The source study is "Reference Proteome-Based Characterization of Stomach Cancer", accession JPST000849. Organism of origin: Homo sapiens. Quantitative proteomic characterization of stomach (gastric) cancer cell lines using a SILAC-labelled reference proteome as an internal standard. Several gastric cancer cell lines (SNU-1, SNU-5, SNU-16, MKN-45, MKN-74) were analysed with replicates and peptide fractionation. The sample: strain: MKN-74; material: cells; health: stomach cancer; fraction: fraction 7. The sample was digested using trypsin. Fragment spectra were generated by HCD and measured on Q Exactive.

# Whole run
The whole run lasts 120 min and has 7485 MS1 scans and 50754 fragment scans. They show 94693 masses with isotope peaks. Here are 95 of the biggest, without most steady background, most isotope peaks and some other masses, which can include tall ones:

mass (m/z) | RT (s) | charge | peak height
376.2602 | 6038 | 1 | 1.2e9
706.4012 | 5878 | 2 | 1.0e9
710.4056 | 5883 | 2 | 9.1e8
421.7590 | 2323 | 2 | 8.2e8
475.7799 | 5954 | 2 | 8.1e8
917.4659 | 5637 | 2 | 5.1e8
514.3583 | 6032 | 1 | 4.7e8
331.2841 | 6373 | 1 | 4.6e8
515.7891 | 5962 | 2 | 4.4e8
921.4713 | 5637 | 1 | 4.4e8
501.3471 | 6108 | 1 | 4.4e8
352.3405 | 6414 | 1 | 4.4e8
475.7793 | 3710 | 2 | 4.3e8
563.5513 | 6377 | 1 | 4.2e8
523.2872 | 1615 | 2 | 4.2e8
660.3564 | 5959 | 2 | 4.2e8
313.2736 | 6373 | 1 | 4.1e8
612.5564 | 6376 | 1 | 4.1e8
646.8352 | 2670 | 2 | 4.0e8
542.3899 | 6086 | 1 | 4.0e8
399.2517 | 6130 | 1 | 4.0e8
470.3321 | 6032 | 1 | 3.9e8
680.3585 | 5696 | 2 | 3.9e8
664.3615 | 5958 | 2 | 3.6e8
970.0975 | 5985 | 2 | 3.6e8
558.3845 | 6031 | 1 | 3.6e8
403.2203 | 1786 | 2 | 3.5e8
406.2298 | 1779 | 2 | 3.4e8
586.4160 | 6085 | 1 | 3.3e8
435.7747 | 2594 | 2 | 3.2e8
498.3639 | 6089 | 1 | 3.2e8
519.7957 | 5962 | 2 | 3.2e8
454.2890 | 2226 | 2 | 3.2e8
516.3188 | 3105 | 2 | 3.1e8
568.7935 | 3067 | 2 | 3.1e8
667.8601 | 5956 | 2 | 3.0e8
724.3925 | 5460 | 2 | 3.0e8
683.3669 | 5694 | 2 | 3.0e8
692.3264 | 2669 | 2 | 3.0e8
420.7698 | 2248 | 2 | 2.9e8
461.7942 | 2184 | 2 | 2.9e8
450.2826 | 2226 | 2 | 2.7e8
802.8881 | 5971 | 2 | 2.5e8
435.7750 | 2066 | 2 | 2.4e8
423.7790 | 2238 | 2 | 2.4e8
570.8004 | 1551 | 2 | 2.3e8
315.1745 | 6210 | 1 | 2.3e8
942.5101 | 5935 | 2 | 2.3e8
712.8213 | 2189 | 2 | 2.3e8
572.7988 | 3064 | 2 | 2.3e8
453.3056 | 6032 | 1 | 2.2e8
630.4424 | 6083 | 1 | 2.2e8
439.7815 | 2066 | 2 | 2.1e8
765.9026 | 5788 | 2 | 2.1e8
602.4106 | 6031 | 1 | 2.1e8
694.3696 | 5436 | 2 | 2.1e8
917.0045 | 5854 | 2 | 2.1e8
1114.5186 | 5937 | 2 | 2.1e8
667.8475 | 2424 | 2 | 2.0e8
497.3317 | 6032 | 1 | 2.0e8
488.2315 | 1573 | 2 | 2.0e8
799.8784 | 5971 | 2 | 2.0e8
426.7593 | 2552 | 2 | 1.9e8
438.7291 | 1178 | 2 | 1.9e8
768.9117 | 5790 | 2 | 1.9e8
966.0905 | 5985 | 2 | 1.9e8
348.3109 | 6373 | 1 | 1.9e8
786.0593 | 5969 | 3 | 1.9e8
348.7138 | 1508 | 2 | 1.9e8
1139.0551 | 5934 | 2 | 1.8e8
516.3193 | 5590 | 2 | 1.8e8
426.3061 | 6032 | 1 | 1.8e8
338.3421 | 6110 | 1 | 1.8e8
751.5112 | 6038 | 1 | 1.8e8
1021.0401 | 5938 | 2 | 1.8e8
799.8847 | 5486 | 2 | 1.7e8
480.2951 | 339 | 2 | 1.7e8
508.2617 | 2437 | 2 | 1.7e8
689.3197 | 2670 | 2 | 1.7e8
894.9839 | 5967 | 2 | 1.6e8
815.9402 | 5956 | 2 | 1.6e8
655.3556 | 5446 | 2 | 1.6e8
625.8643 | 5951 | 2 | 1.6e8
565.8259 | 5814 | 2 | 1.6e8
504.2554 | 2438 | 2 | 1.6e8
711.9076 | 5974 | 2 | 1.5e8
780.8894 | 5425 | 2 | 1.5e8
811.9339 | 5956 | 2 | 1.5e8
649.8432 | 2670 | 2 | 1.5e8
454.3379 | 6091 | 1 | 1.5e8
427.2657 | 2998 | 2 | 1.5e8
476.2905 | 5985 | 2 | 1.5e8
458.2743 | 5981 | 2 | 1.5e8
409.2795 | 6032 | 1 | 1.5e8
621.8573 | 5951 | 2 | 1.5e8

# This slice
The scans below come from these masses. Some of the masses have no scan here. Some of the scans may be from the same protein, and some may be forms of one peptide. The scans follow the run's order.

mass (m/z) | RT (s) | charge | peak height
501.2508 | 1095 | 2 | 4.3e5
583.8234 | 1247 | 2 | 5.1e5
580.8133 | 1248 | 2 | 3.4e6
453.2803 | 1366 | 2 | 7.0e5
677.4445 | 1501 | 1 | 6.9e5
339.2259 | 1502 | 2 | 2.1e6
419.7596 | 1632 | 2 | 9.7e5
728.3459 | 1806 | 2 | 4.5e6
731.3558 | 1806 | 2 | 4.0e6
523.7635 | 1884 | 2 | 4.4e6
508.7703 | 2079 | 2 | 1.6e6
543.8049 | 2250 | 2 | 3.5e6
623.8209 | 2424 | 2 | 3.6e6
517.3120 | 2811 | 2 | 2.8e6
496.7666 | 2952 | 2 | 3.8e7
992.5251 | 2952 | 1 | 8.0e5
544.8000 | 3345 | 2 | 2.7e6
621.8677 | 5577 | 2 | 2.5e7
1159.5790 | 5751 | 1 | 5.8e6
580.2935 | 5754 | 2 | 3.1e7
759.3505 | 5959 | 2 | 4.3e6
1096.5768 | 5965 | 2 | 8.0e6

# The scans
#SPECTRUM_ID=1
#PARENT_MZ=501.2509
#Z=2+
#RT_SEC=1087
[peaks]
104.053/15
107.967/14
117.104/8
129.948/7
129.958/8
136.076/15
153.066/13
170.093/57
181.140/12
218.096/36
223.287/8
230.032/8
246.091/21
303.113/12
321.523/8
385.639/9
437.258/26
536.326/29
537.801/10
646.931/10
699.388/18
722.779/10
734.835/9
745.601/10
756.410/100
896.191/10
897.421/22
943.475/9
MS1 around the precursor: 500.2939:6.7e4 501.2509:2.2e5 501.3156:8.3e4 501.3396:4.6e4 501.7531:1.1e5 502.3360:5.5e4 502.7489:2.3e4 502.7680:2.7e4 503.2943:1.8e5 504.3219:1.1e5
Call: NMGYVQQR[Label:13C(6)]
How sure: near certain
Identified fragments: immonium M = 104.053, immonium Y = 136.076, y1+ = 181.140, a2+ = 218.096, b2+ = 246.091, b3+ = 303.113, y3+ = 437.258, y4+ = 536.326, y5+ = 699.388, y6+ = 756.410

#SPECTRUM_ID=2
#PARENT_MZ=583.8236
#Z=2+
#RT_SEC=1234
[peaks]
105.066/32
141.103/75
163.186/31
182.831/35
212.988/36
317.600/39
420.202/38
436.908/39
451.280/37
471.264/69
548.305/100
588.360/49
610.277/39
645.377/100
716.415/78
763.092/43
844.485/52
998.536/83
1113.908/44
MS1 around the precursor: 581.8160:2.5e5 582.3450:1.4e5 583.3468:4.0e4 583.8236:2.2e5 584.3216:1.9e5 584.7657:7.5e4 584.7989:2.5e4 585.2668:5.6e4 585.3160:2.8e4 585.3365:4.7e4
Call: APGPQAGPGPGVR[Label:13C(6)]
How sure: near certain
Identified fragments: a2+ = 141.103, y10++ = 471.264, y12++ = 548.305, y6+ = 588.360, y7+ = 645.377, y8+ = 716.415, y9+ = 844.485, y11+ = 998.536

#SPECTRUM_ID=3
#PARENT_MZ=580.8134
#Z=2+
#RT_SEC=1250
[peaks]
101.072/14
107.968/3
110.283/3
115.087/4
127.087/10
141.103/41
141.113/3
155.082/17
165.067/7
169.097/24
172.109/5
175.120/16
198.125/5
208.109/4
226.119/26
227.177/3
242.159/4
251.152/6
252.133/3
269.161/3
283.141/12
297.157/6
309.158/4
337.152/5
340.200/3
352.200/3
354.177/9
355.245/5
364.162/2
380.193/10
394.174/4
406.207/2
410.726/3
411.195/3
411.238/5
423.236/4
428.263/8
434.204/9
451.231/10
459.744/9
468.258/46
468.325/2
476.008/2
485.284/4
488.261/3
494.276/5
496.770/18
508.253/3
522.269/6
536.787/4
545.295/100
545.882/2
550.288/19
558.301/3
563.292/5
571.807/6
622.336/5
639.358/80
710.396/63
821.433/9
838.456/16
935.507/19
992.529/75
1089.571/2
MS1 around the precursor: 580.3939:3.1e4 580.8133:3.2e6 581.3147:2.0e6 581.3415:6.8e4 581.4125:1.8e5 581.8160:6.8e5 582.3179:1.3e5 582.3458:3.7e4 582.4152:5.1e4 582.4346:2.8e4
Compared with scan 2, the neutral mass is about 6.02 Da lighter. Shifted by that mass, divided by the ion's charge: scan 2's y7+ to 639.358, y8+ to 710.396, y9+ to 838.456, y10++ to 468.258, y11+ to 992.529.
Call: APGPQAGPGPGVR
How sure: near certain
Identified fragments: immonium Q = 101.072, internal-PG-CO = 127.087, a2+ = 141.103, internal-PG = 155.082, b2+ = 169.097, y1+ = 175.120, a3+ = 198.125, b3-H2O+ = 208.109, b3+ = 226.119, internal-PGP = 252.133, internal-GPQ = 283.141, internal-PQA = 297.157, internal-GPGP = 309.158, internal-GPQA = 354.177, internal-PGPQ = 380.193, y4-NH3+ = 411.238, a5+ = 423.236, y4+ = 428.263, b5-NH3+ = 434.204, b5+ = 451.231, y10-NH3++ = 459.744, y10++ = 468.258, y5+ = 485.284, a6+ = 494.276, y11++ = 496.770, internal-PGPQAG = 508.253, b6+ = 522.269, y12-NH3++ = 536.787, y12++ = 545.295, p-H2O++ = 571.807, y7-NH3+ = 622.336, y7+ = 639.358, y8+ = 710.396, y9-NH3+ = 821.433, y9+ = 838.456, y10+ = 935.507, y11+ = 992.529

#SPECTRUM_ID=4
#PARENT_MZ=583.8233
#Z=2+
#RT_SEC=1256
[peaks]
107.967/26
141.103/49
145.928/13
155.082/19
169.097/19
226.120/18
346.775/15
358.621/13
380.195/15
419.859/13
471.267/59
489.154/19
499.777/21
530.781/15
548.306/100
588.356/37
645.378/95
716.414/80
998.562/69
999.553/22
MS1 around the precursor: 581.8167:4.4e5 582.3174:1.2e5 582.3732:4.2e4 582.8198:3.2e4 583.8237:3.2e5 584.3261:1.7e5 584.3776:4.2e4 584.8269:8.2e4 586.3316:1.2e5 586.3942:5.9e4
Same precursor as scan 2 and at about the same time. Recurring here: scan 2's y6+, y7+, y8+, y10++ and y12++.
Call: APGPQAGPGPGVR[Label:13C(6)]
How sure: near certain
Identified fragments: a2+ = 141.103, internal-PG = 155.082, b2+ = 169.097, b3+ = 226.120, internal-PGPQ = 380.195, y10++ = 471.267, y11++ = 499.777, y12++ = 548.306, y6+ = 588.356, y7+ = 645.378, y8+ = 716.414

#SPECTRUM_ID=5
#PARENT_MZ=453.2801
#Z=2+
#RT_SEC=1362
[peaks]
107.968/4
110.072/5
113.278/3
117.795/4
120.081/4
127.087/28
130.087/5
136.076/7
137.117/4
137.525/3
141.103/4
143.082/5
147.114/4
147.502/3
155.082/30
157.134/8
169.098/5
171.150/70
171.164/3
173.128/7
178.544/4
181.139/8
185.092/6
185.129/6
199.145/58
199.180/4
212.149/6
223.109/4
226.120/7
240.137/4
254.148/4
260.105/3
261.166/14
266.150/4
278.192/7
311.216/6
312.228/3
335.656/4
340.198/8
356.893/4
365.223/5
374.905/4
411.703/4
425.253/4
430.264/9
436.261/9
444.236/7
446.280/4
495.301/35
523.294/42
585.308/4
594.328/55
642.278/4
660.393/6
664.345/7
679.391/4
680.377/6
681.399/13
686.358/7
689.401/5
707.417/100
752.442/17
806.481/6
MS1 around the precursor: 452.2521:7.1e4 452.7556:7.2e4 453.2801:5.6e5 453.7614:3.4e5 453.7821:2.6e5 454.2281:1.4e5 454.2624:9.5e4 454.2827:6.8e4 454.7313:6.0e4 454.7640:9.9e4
Call: VVLASASPR[Label:13C(6)]
How sure: near certain
Identified fragments: internal-LA-CO = 157.134, a2+ = 171.150, y1+ = 181.139, internal-SP = 185.092, internal-LA = 185.129, b2+ = 199.145, y2-NH3+ = 261.166, y2+ = 278.192, b3+ = 312.228, y3+ = 365.223, y4+ = 436.261, y5+ = 523.294, y6+ = 594.328, y7-H2O+ = 689.401, y7+ = 707.417, y8+ = 806.481

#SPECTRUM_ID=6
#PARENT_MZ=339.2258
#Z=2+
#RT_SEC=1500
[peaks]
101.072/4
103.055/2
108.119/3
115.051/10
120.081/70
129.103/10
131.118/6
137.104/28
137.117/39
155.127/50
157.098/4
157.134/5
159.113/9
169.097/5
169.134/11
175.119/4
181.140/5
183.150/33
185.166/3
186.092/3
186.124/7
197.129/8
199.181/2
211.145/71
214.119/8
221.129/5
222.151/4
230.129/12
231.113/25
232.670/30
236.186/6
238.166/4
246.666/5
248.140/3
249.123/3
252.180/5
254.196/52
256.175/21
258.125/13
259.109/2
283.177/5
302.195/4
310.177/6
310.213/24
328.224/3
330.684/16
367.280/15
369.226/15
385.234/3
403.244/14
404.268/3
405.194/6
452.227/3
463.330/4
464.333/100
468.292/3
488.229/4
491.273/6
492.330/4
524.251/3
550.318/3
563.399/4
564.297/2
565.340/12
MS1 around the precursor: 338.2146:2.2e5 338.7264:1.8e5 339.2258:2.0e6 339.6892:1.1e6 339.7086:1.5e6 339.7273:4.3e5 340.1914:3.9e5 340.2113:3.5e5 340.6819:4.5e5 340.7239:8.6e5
Call: GGVPLVK[Label:13C(6)15N(2)]
How sure: near certain
Identified fragments: b2+ = 115.051, y1-H2O+ = 137.117, y1+ = 155.127, a3+ = 186.124, b3+ = 214.119, y4++ = 232.670, y2-H2O+ = 236.186, y2+ = 254.196, internal-VPL = 310.213, y3+ = 367.280, y4+ = 464.333, y5+ = 563.399

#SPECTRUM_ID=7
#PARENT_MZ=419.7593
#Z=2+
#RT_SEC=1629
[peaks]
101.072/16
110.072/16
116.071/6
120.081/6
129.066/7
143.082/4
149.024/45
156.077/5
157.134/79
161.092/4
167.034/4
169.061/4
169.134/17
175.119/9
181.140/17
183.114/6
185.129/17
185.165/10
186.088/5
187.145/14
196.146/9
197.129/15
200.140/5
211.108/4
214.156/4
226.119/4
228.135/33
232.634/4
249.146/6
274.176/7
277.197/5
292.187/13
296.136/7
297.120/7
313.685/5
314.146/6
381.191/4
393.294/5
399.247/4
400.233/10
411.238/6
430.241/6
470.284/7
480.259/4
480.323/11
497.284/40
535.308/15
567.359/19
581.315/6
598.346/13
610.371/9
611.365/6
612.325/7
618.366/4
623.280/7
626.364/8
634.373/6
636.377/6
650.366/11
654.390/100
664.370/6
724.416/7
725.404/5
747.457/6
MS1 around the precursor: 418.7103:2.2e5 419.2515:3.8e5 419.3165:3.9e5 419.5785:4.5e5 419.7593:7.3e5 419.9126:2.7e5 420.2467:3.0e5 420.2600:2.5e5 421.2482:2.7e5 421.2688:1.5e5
Call: ALSSSVIR[Label:13C(6)]
How sure: near certain
Identified fragments: a2+ = 157.134, y1+ = 181.140, b2+ = 185.129, y2-NH3+ = 277.197, y3+ = 393.294, y4+ = 480.323, y5+ = 567.359, y6-H2O+ = 636.377, y6+ = 654.390

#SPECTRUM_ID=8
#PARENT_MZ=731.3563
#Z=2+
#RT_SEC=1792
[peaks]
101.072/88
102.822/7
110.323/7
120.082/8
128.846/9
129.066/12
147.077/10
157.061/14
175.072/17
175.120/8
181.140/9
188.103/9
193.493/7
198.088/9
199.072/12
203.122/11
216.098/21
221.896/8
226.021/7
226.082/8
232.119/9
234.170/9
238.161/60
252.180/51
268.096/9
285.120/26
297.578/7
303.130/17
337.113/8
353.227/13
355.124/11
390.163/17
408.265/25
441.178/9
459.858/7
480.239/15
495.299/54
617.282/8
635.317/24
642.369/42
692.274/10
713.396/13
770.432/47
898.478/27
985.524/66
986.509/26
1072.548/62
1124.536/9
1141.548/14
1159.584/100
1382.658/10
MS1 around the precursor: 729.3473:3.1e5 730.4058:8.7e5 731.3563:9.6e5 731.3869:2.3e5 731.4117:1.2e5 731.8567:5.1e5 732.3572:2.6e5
Call: SSQSSSQQFSGIGR[Label:13C(6)]
How sure: near certain
Identified fragments: immonium Q = 101.072, immonium F = 120.082, a2+ = 147.077, b2-H2O+ = 157.061, b2+ = 175.072, y1+ = 181.140, internal-SQ-CO = 188.103, internal-SQ-H2O = 198.088, internal-SQ = 216.098, y2+ = 238.161, b3-H2O+ = 285.120, b3+ = 303.130, b4+ = 390.163, y4+ = 408.265, y5+ = 495.299, y12-H2O++ = 635.317, y6+ = 642.369, y7+ = 770.432, y8+ = 898.478, y9+ = 985.524, y10+ = 1072.548, y11+ = 1159.584

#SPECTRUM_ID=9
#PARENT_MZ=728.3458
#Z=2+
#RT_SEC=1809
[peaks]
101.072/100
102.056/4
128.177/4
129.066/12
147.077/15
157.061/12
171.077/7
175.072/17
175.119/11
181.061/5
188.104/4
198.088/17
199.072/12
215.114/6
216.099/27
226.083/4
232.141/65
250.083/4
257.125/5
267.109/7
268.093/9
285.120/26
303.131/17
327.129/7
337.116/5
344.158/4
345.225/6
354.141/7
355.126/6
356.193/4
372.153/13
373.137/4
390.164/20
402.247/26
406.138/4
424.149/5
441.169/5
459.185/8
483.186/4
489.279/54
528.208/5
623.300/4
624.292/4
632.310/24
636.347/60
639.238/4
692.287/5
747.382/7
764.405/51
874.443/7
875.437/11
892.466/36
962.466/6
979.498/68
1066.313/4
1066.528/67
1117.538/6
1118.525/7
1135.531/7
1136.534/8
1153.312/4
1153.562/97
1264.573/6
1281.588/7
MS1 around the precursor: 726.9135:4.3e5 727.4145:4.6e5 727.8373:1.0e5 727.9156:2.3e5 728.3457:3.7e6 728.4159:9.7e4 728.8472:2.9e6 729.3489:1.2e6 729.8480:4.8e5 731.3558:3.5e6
Relative to scan 8, the neutral mass is about 6.02 Da lighter. Shared peaks include that scan's b2+, b3+ and b4+. Moved by the same mass: scan 8's y1+ to 175.119, y2+ to 232.141, y4+ to 402.247, y5+ to 489.279, y6+ to 636.347.
Call: SSQSSSQQFSGIGR
How sure: near certain
Identified fragments: immonium Q = 101.072, a2+ = 147.077, b2-H2O+ = 157.061, b2+ = 175.072, y1+ = 175.119, internal-SQ-CO = 188.104, internal-SQ-H2O = 198.088, y2-NH3+ = 215.114, internal-SQ = 216.099, y2+ = 232.141, internal-QQ = 257.125, b3-H2O+ = 285.120, b3+ = 303.131, internal-SQQ = 344.158, y3+ = 345.225, b4-H2O+ = 372.153, b4-NH3+ = 373.137, b4+ = 390.164, y4+ = 402.247, b5-H2O+ = 459.185, y5+ = 489.279, y12-H2O++ = 632.310, y6+ = 636.347, b7+ = 692.287, y7-NH3+ = 747.382, y7+ = 764.405, y8-NH3+ = 875.437, y8+ = 892.466, y9-NH3+ = 962.466, y9+ = 979.498, y10+ = 1066.528, y11-NH3+ = 1136.534, y11+ = 1153.562

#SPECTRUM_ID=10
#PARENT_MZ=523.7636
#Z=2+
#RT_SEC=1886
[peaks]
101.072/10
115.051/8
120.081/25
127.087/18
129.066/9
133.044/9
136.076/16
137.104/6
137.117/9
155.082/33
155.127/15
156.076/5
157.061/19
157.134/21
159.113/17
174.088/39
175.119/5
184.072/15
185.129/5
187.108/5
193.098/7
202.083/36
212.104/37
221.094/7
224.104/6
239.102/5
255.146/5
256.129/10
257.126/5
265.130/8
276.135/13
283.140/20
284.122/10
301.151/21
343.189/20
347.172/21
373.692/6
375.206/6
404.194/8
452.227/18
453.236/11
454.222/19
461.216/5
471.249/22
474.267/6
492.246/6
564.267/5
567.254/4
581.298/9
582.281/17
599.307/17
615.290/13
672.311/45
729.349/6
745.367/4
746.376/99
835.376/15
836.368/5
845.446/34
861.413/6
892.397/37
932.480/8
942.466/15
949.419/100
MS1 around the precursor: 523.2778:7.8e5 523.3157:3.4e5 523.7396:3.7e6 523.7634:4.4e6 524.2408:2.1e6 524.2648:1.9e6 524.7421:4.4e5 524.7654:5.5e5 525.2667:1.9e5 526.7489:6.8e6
Call: NSVFQQGMK[Label:13C(6)15N(2)]
How sure: near certain
Identified fragments: immonium Q = 101.072, immonium F = 120.081, y1-H2O+ = 137.117, y1+ = 155.127, internal-SV-CO = 159.113, a2+ = 174.088, b2-H2O+ = 184.072, internal-SV = 187.108, b2+ = 202.083, internal-QQ = 257.126, internal-FQ = 276.135, b3-H2O+ = 283.140, b3-NH3+ = 284.122, b3+ = 301.151, y3+ = 343.189, y6++ = 373.692, internal-VFQ = 375.206, internal-FQQ = 404.194, y4-H2O+ = 453.236, y4-NH3+ = 454.222, internal-FQQG = 461.216, y4+ = 471.249, y5-NH3+ = 582.281, y5+ = 599.307, y6-NH3+ = 729.349, y6+ = 746.376, y7+ = 845.446, b8+ = 892.397, y8+ = 932.480

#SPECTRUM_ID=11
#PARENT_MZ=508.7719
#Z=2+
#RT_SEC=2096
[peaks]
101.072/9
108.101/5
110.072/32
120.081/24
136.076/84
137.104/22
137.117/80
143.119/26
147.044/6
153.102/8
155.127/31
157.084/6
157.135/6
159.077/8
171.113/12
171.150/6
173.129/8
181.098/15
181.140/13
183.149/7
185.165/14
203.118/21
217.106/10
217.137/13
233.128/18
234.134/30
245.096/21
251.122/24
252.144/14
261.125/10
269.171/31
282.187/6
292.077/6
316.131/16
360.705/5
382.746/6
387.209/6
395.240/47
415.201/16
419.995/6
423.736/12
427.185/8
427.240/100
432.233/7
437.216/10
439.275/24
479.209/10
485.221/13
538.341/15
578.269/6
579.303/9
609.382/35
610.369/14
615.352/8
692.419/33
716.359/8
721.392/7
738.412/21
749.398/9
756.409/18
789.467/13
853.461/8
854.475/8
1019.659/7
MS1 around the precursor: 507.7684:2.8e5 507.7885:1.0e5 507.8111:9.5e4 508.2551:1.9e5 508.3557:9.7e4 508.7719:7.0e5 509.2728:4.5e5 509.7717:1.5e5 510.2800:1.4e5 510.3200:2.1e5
Call: YPM[Oxidation]AVGLNK[Label:13C(6)15N(2)]
How sure: near certain
Identified fragments: immonium Y = 136.076, y1-H2O+ = 137.117, y1+ = 155.127, a2+ = 233.128, y2-NH3+ = 252.144, b2+ = 261.125, y2+ = 269.171, internal-PM[Oxidation]A = 316.131, y8-CH4SO++ = 395.240, b4-CH4SO+ = 415.201, y8++ = 427.240, y4+ = 439.275, y5+ = 538.341, b5+ = 578.269, y6+ = 609.382, y7-CH4SO+ = 692.419, y7+ = 756.409, y8-CH4SO+ = 789.467, y8+ = 853.461

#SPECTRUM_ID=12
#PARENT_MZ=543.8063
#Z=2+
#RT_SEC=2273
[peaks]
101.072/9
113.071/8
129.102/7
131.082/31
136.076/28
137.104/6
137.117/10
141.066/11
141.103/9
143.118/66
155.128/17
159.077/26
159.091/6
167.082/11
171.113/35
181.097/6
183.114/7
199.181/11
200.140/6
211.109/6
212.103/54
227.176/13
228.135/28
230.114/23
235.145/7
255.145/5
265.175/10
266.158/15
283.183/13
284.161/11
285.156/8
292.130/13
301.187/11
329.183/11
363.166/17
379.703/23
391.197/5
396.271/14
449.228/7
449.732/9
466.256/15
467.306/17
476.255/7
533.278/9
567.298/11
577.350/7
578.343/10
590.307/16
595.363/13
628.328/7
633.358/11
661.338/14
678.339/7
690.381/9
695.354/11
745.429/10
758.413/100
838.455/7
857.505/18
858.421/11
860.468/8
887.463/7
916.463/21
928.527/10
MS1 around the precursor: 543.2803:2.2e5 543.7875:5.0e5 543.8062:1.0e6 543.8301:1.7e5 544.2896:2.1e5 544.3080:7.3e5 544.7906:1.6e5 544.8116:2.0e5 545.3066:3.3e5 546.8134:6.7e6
Call: ASAVYQALQK[Label:13C(6)15N(2)]
How sure: near certain
Identified fragments: immonium Q = 101.072, a2+ = 131.082, immonium Y = 136.076, y1-H2O+ = 137.117, b2-H2O+ = 141.066, y1+ = 155.128, b2+ = 159.077, b3-H2O+ = 212.103, b3+ = 230.114, y2-H2O+ = 265.175, y2-NH3+ = 266.158, y2+ = 283.183, a4+ = 301.187, b4+ = 329.183, internal-YQA = 363.166, internal-VYQ = 391.197, y3+ = 396.271, y4+ = 467.306, internal-YQAL = 476.255, y5-NH3+ = 578.343, y5+ = 595.363, y7+ = 857.505, y8+ = 928.527

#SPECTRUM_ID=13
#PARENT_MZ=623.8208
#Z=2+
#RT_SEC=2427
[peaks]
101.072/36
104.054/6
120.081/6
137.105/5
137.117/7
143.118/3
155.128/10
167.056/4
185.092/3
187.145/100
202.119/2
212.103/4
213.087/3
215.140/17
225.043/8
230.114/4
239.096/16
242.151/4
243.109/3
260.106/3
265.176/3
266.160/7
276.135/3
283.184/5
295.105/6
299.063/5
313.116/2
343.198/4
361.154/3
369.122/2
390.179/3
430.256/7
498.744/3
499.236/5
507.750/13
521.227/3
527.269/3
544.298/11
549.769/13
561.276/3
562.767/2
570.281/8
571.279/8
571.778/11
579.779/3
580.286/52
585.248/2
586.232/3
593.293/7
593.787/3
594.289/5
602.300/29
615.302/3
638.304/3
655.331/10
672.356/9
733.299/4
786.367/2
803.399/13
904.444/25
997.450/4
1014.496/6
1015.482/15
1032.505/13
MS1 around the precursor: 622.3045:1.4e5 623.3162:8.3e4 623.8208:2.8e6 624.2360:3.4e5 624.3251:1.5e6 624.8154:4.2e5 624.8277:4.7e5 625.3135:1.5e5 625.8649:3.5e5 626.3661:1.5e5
Call: TLQTMQNFQK[Label:13C(6)15N(2)]
How sure: near certain
Identified fragments: immonium Q = 101.072, immonium M = 104.054, immonium F = 120.081, y1-H2O+ = 137.117, y1+ = 155.128, a2+ = 187.145, internal-QT-CO = 202.119, internal-QT-H2O = 212.103, b2+ = 215.140, internal-QT = 230.114, internal-LQ = 242.151, internal-QN = 243.109, internal-MQ = 260.106, y2-H2O+ = 265.176, y2-NH3+ = 266.160, internal-FQ = 276.135, y2+ = 283.184, b3+ = 343.198, internal-QTM = 361.154, internal-QNF = 390.179, y3+ = 430.256, y8-H2O++ = 507.750, y4-NH3+ = 527.269, y4+ = 544.298, p-NH3++ = 615.302, y5-NH3+ = 655.331, y5+ = 672.356, y6-NH3+ = 786.367, y6+ = 803.399, y7+ = 904.444, y8-H2O+ = 1014.496, y8-NH3+ = 1015.482, y8+ = 1032.505

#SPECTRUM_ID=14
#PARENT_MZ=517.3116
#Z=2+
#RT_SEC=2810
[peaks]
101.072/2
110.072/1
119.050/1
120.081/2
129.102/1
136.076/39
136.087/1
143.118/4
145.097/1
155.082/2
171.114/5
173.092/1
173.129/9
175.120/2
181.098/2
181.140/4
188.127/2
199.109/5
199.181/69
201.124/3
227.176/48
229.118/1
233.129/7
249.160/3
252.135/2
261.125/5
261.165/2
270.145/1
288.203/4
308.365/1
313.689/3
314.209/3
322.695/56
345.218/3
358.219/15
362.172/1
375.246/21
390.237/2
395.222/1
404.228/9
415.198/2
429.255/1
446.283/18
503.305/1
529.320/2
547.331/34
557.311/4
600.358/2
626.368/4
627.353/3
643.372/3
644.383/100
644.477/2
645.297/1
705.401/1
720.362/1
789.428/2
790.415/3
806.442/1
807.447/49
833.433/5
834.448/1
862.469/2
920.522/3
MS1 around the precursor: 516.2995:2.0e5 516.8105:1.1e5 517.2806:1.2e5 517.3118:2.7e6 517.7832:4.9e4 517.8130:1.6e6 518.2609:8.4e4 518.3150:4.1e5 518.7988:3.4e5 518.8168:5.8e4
Call: IIYPTAPPR[Label:13C(6)]
How sure: near certain
Identified fragments: immonium Y = 136.076, internal-TA-CO = 145.097, internal-TA-H2O = 155.082, internal-PT-CO = 171.114, internal-TA = 173.092, internal-PT-H2O = 181.098, y1+ = 181.140, internal-PT = 199.109, a2+ = 199.181, b2+ = 227.176, internal-YP-CO = 233.129, internal-PTA-H2O = 252.135, internal-YP = 261.125, y2-NH3+ = 261.165, internal-PTA = 270.145, y6-H2O++ = 313.689, y6++ = 322.695, y3-NH3+ = 358.219, internal-YPT = 362.172, y3+ = 375.246, b3+ = 390.237, y7-H2O++ = 395.222, y7++ = 404.228, y4-NH3+ = 429.255, y4+ = 446.283, y5-H2O+ = 529.320, y5+ = 547.331, y6-H2O+ = 626.368, y6-NH3+ = 627.353, y6+ = 644.383, y7-NH3+ = 790.415, y7+ = 807.447

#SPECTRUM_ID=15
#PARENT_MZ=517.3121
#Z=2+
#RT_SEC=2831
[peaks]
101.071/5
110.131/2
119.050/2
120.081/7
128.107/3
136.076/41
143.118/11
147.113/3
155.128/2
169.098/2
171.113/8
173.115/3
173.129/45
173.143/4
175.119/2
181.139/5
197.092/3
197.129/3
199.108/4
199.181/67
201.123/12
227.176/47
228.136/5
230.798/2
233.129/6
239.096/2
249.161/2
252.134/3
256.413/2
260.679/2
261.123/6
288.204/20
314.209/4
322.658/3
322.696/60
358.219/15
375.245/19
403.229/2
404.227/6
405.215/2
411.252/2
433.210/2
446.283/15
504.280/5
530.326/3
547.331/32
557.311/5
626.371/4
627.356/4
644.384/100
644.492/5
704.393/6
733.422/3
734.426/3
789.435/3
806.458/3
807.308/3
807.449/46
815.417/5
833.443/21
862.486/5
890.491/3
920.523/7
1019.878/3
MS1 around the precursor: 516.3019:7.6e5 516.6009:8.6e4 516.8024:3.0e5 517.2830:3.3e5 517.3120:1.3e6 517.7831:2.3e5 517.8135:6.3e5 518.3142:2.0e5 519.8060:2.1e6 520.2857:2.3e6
Same precursor as scan 14 and at about the same time. Shared peaks include scan 14's y1+, y3+, y4+, y5+, y6+, y6++, y7+ and y7++.
Call: IIYPTAPPR[Label:13C(6)]
How sure: near certain
Identified fragments: immonium Y = 136.076, internal-AP = 169.098, internal-PT-CO = 171.113, y1+ = 181.139, internal-PT = 199.108, a2+ = 199.181, b2+ = 227.176, internal-YP-CO = 233.129, internal-YP = 261.123, y6++ = 322.696, y3-NH3+ = 358.219, y3+ = 375.245, y7++ = 404.227, internal-YPTA = 433.210, y4+ = 446.283, y5+ = 547.331, y6-H2O+ = 626.371, y6-NH3+ = 627.356, y6+ = 644.384, y7-H2O+ = 789.435, y7+ = 807.449

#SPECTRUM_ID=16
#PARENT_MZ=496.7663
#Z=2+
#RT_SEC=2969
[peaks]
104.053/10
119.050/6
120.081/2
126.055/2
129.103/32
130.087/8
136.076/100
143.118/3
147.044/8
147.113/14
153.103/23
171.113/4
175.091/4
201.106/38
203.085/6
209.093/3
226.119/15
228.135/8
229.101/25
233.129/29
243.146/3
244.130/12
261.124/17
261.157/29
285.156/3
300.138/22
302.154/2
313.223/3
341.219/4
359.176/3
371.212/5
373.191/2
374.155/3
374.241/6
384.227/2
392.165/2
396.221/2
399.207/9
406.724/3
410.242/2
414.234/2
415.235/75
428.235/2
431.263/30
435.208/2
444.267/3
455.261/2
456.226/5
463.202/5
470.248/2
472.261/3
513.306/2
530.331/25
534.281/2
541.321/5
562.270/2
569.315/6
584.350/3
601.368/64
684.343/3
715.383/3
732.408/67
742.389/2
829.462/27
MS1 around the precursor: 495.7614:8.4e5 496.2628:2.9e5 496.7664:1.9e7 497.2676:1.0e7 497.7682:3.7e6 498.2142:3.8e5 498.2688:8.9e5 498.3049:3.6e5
Compared with scan 11, the neutral mass is about 24.01 Da lighter. Recurring here: scan 11's b2+. Shifted by that mass, divided by the ion's charge: scan 11's y7+ to 732.408, y8+ to 829.462, y8++ to 415.235.
Call: YPMAVGLNK
How sure: near certain
Identified fragments: immonium M = 104.053, y1-H2O+ = 129.103, y1-NH3+ = 130.087, immonium Y = 136.076, internal-AV-CO = 143.118, y1+ = 147.113, internal-AV = 171.113, internal-MA-CO = 175.091, internal-PM-CO = 201.106, internal-MA = 203.085, internal-LN = 228.135, internal-PM = 229.101, a2+ = 233.129, y2-H2O+ = 243.146, y2-NH3+ = 244.130, b2+ = 261.124, y2+ = 261.157, internal-GLN = 285.156, internal-PMA = 300.138, internal-MAV = 302.154, internal-AVGL = 341.219, internal-MAVG = 359.176, b3-H2O+ = 374.155, y3+ = 374.241, internal-VGLN = 384.227, b3+ = 392.165, internal-PMAV = 399.207, y8-NH3++ = 406.724, y4-NH3+ = 414.234, y8++ = 415.235, y4+ = 431.263, a4+ = 435.208, internal-PMAVG = 456.226, b4+ = 463.202, y5-NH3+ = 513.306, y5+ = 530.331, b5+ = 562.270, internal-PMAVGL = 569.315, y6+ = 601.368, y7-NH3+ = 715.383, y7+ = 732.408, y8+ = 829.462

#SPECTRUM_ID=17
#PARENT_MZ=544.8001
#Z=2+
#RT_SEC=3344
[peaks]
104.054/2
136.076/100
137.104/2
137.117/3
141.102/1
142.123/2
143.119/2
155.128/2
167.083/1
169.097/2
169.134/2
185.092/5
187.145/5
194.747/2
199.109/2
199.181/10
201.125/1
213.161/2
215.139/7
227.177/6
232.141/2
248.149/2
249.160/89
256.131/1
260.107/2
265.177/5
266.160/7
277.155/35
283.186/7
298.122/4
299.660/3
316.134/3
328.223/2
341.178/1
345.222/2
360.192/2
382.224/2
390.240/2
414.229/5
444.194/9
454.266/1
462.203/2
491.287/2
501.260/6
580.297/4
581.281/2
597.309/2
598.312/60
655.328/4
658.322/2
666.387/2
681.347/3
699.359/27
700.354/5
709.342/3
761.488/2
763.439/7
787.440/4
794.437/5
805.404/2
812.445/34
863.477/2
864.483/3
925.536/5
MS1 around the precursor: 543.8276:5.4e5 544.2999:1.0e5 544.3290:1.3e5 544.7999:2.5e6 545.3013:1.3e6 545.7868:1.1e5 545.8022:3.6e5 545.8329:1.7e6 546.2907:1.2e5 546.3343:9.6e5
Call: YLLTPSMQK[Label:13C(6)15N(2)]
How sure: near certain
Identified fragments: immonium M = 104.054, immonium Y = 136.076, y1-H2O+ = 137.117, y1+ = 155.128, internal-PS-H2O = 167.083, internal-PS = 185.092, internal-LT-CO = 187.145, internal-TP = 199.109, internal-LL-CO = 199.181, internal-LT = 215.139, internal-LL = 227.177, a2+ = 249.160, internal-MQ = 260.107, y2-H2O+ = 265.177, y2-NH3+ = 266.160, b2+ = 277.155, y2+ = 283.186, internal-PSM-H2O = 298.122, y5++ = 299.660, internal-PSM = 316.134, internal-LLT = 328.223, y6-H2O++ = 341.178, b3+ = 390.240, y3+ = 414.229, internal-PSMQ = 444.194, y8-H2O++ = 454.266, b4+ = 491.287, y4+ = 501.260, y5-H2O+ = 580.297, y5-NH3+ = 581.281, y5+ = 598.312, y6-H2O+ = 681.347, y6+ = 699.359, y7-H2O+ = 794.437, y7+ = 812.445, y8+ = 925.536

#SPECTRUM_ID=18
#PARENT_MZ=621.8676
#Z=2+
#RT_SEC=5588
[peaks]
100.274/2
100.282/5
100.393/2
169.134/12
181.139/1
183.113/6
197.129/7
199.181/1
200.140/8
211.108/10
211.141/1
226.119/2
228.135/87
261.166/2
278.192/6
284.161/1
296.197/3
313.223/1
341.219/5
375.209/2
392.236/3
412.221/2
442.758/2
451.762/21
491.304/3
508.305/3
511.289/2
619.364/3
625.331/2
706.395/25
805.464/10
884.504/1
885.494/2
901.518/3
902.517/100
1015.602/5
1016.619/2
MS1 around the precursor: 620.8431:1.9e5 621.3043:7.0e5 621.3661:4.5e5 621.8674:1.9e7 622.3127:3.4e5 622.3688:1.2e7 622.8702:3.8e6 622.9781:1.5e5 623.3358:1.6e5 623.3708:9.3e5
Call: LNIPVSQVNPR[Label:13C(6)]
How sure: near certain
Identified fragments: internal-PV-CO = 169.134, y1+ = 181.139, internal-PV = 197.129, a2+ = 200.140, b2-NH3+ = 211.108, b2+ = 228.135, y2-NH3+ = 261.166, y2+ = 278.192, internal-PVS = 284.161, a3+ = 313.223, b3+ = 341.219, y3-NH3+ = 375.209, y3+ = 392.236, internal-PVSQ = 412.221, y8-H2O++ = 442.758, y8++ = 451.762, y4+ = 491.304, y9++ = 508.305, internal-PVSQV = 511.289, y5+ = 619.364, internal-PVSQVN = 625.331, y6+ = 706.395, y7+ = 805.464, y8-H2O+ = 884.504, y8-NH3+ = 885.494, y8+ = 902.517, y9+ = 1015.602

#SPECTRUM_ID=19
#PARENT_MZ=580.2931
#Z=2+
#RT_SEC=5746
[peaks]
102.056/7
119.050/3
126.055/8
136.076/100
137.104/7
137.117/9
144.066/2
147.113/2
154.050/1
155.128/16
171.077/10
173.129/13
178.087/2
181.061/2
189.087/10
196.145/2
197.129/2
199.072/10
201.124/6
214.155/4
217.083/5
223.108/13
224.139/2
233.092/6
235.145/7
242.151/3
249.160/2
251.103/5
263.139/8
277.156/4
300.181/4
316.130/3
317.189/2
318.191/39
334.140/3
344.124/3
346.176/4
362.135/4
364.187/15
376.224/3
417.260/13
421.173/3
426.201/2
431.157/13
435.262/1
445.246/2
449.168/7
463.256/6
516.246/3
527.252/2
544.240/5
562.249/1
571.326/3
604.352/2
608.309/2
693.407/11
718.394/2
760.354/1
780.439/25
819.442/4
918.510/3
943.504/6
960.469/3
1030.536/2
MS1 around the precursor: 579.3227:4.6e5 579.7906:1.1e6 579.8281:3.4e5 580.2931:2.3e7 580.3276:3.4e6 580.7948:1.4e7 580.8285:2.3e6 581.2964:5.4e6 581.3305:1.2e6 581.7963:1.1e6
Call: ESYSIYVYK[Label:13C(6)15N(2)]
How sure: near certain
Identified fragments: a1+ = 102.056, immonium Y = 136.076, y1-H2O+ = 137.117, y1+ = 155.128, internal-SI-CO = 173.129, a2+ = 189.087, b2-H2O+ = 199.072, internal-SI = 201.124, b2+ = 217.083, internal-SY-CO = 223.108, internal-SY-H2O = 233.092, internal-YV-CO = 235.145, internal-IY-CO = 249.160, internal-SY = 251.103, internal-YV = 263.139, internal-IY = 277.156, y2-H2O+ = 300.181, y2+ = 318.191, internal-YSI-H2O = 346.176, b3-H2O+ = 362.135, internal-YSI = 364.187, internal-IYV = 376.224, y3+ = 417.260, internal-YVY = 426.201, b4-H2O+ = 449.168, internal-SIYV = 463.256, internal-YSIY = 527.252, b5-H2O+ = 562.249, y5+ = 693.407, y6+ = 780.439, y7+ = 943.504, y8+ = 1030.536

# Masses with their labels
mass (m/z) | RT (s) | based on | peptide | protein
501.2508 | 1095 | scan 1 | NMGYVQQR[Label:13C(6)] | BUB3
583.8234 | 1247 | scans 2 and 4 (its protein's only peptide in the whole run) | APGPQAGPGPGVR[Label:13C(6)] | WFS1 (rests on one peptide)
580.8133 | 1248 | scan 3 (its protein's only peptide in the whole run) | APGPQAGPGPGVR | WFS1 (rests on one peptide)
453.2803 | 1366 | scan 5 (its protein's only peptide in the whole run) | VVLASASPR[Label:13C(6)] | ASMTL (rests on one peptide)
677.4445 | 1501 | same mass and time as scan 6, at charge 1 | GGVPLVK[Label:13C(6)15N(2)] | EIF3CL (or a close relative)
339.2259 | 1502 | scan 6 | GGVPLVK[Label:13C(6)15N(2)] | EIF3CL (or a close relative)
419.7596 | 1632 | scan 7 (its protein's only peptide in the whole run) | ALSSSVIR[Label:13C(6)] | NGDN (rests on one peptide)
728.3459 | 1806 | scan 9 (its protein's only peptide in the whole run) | SSQSSSQQFSGIGR | DDX17 (rests on one peptide)
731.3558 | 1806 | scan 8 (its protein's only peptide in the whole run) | SSQSSSQQFSGIGR[Label:13C(6)] | DDX17 (rests on one peptide)
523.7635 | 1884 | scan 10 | NSVFQQGMK[Label:13C(6)15N(2)] | ATP1A1 (or a close relative)
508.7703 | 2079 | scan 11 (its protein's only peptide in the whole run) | YPM[Oxidation]AVGLNK[Label:13C(6)15N(2)] | RPL36 (rests on one peptide)
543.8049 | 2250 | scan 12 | ASAVYQALQK[Label:13C(6)15N(2)] | LYPLAL1
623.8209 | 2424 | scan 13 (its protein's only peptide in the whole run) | TLQTMQNFQK[Label:13C(6)15N(2)] | CHMP2B (rests on one peptide)
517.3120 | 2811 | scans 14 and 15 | IIYPTAPPR[Label:13C(6)] | LYPLAL1
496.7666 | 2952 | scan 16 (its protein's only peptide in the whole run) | YPMAVGLNK | RPL36 (rests on one peptide)
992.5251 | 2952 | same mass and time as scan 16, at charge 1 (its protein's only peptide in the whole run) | YPMAVGLNK | RPL36 (rests on one peptide)
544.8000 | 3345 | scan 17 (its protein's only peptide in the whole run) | YLLTPSMQK[Label:13C(6)15N(2)] | PSMG2 (rests on one peptide)
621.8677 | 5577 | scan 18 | LNIPVSQVNPR[Label:13C(6)] | ATP1A1 (or a close relative)
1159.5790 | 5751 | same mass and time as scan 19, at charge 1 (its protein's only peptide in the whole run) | ESYSIYVYK[Label:13C(6)15N(2)] | H2BC11 (or a close relative) (rests on one peptide)
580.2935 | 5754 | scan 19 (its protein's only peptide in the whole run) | ESYSIYVYK[Label:13C(6)15N(2)] | H2BC11 (or a close relative) (rests on one peptide)
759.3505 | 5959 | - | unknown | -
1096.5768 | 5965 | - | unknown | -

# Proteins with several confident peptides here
- Scans 10 and 18: 2 peptides of Sodium/potassium-transporting ATPase subunit alpha-1 (ATP1A1, P05023). These scans cover residues 648-658 and 942-950 of its 1023 residues. Each could also come from a close relative.
- Scans 12, 14 and 15: 2 peptides of Lysophospholipase-like protein 1 (LYPLAL1, Q5VWZ2). These scans cover residues 56-64 and 154-163 of its 237 residues.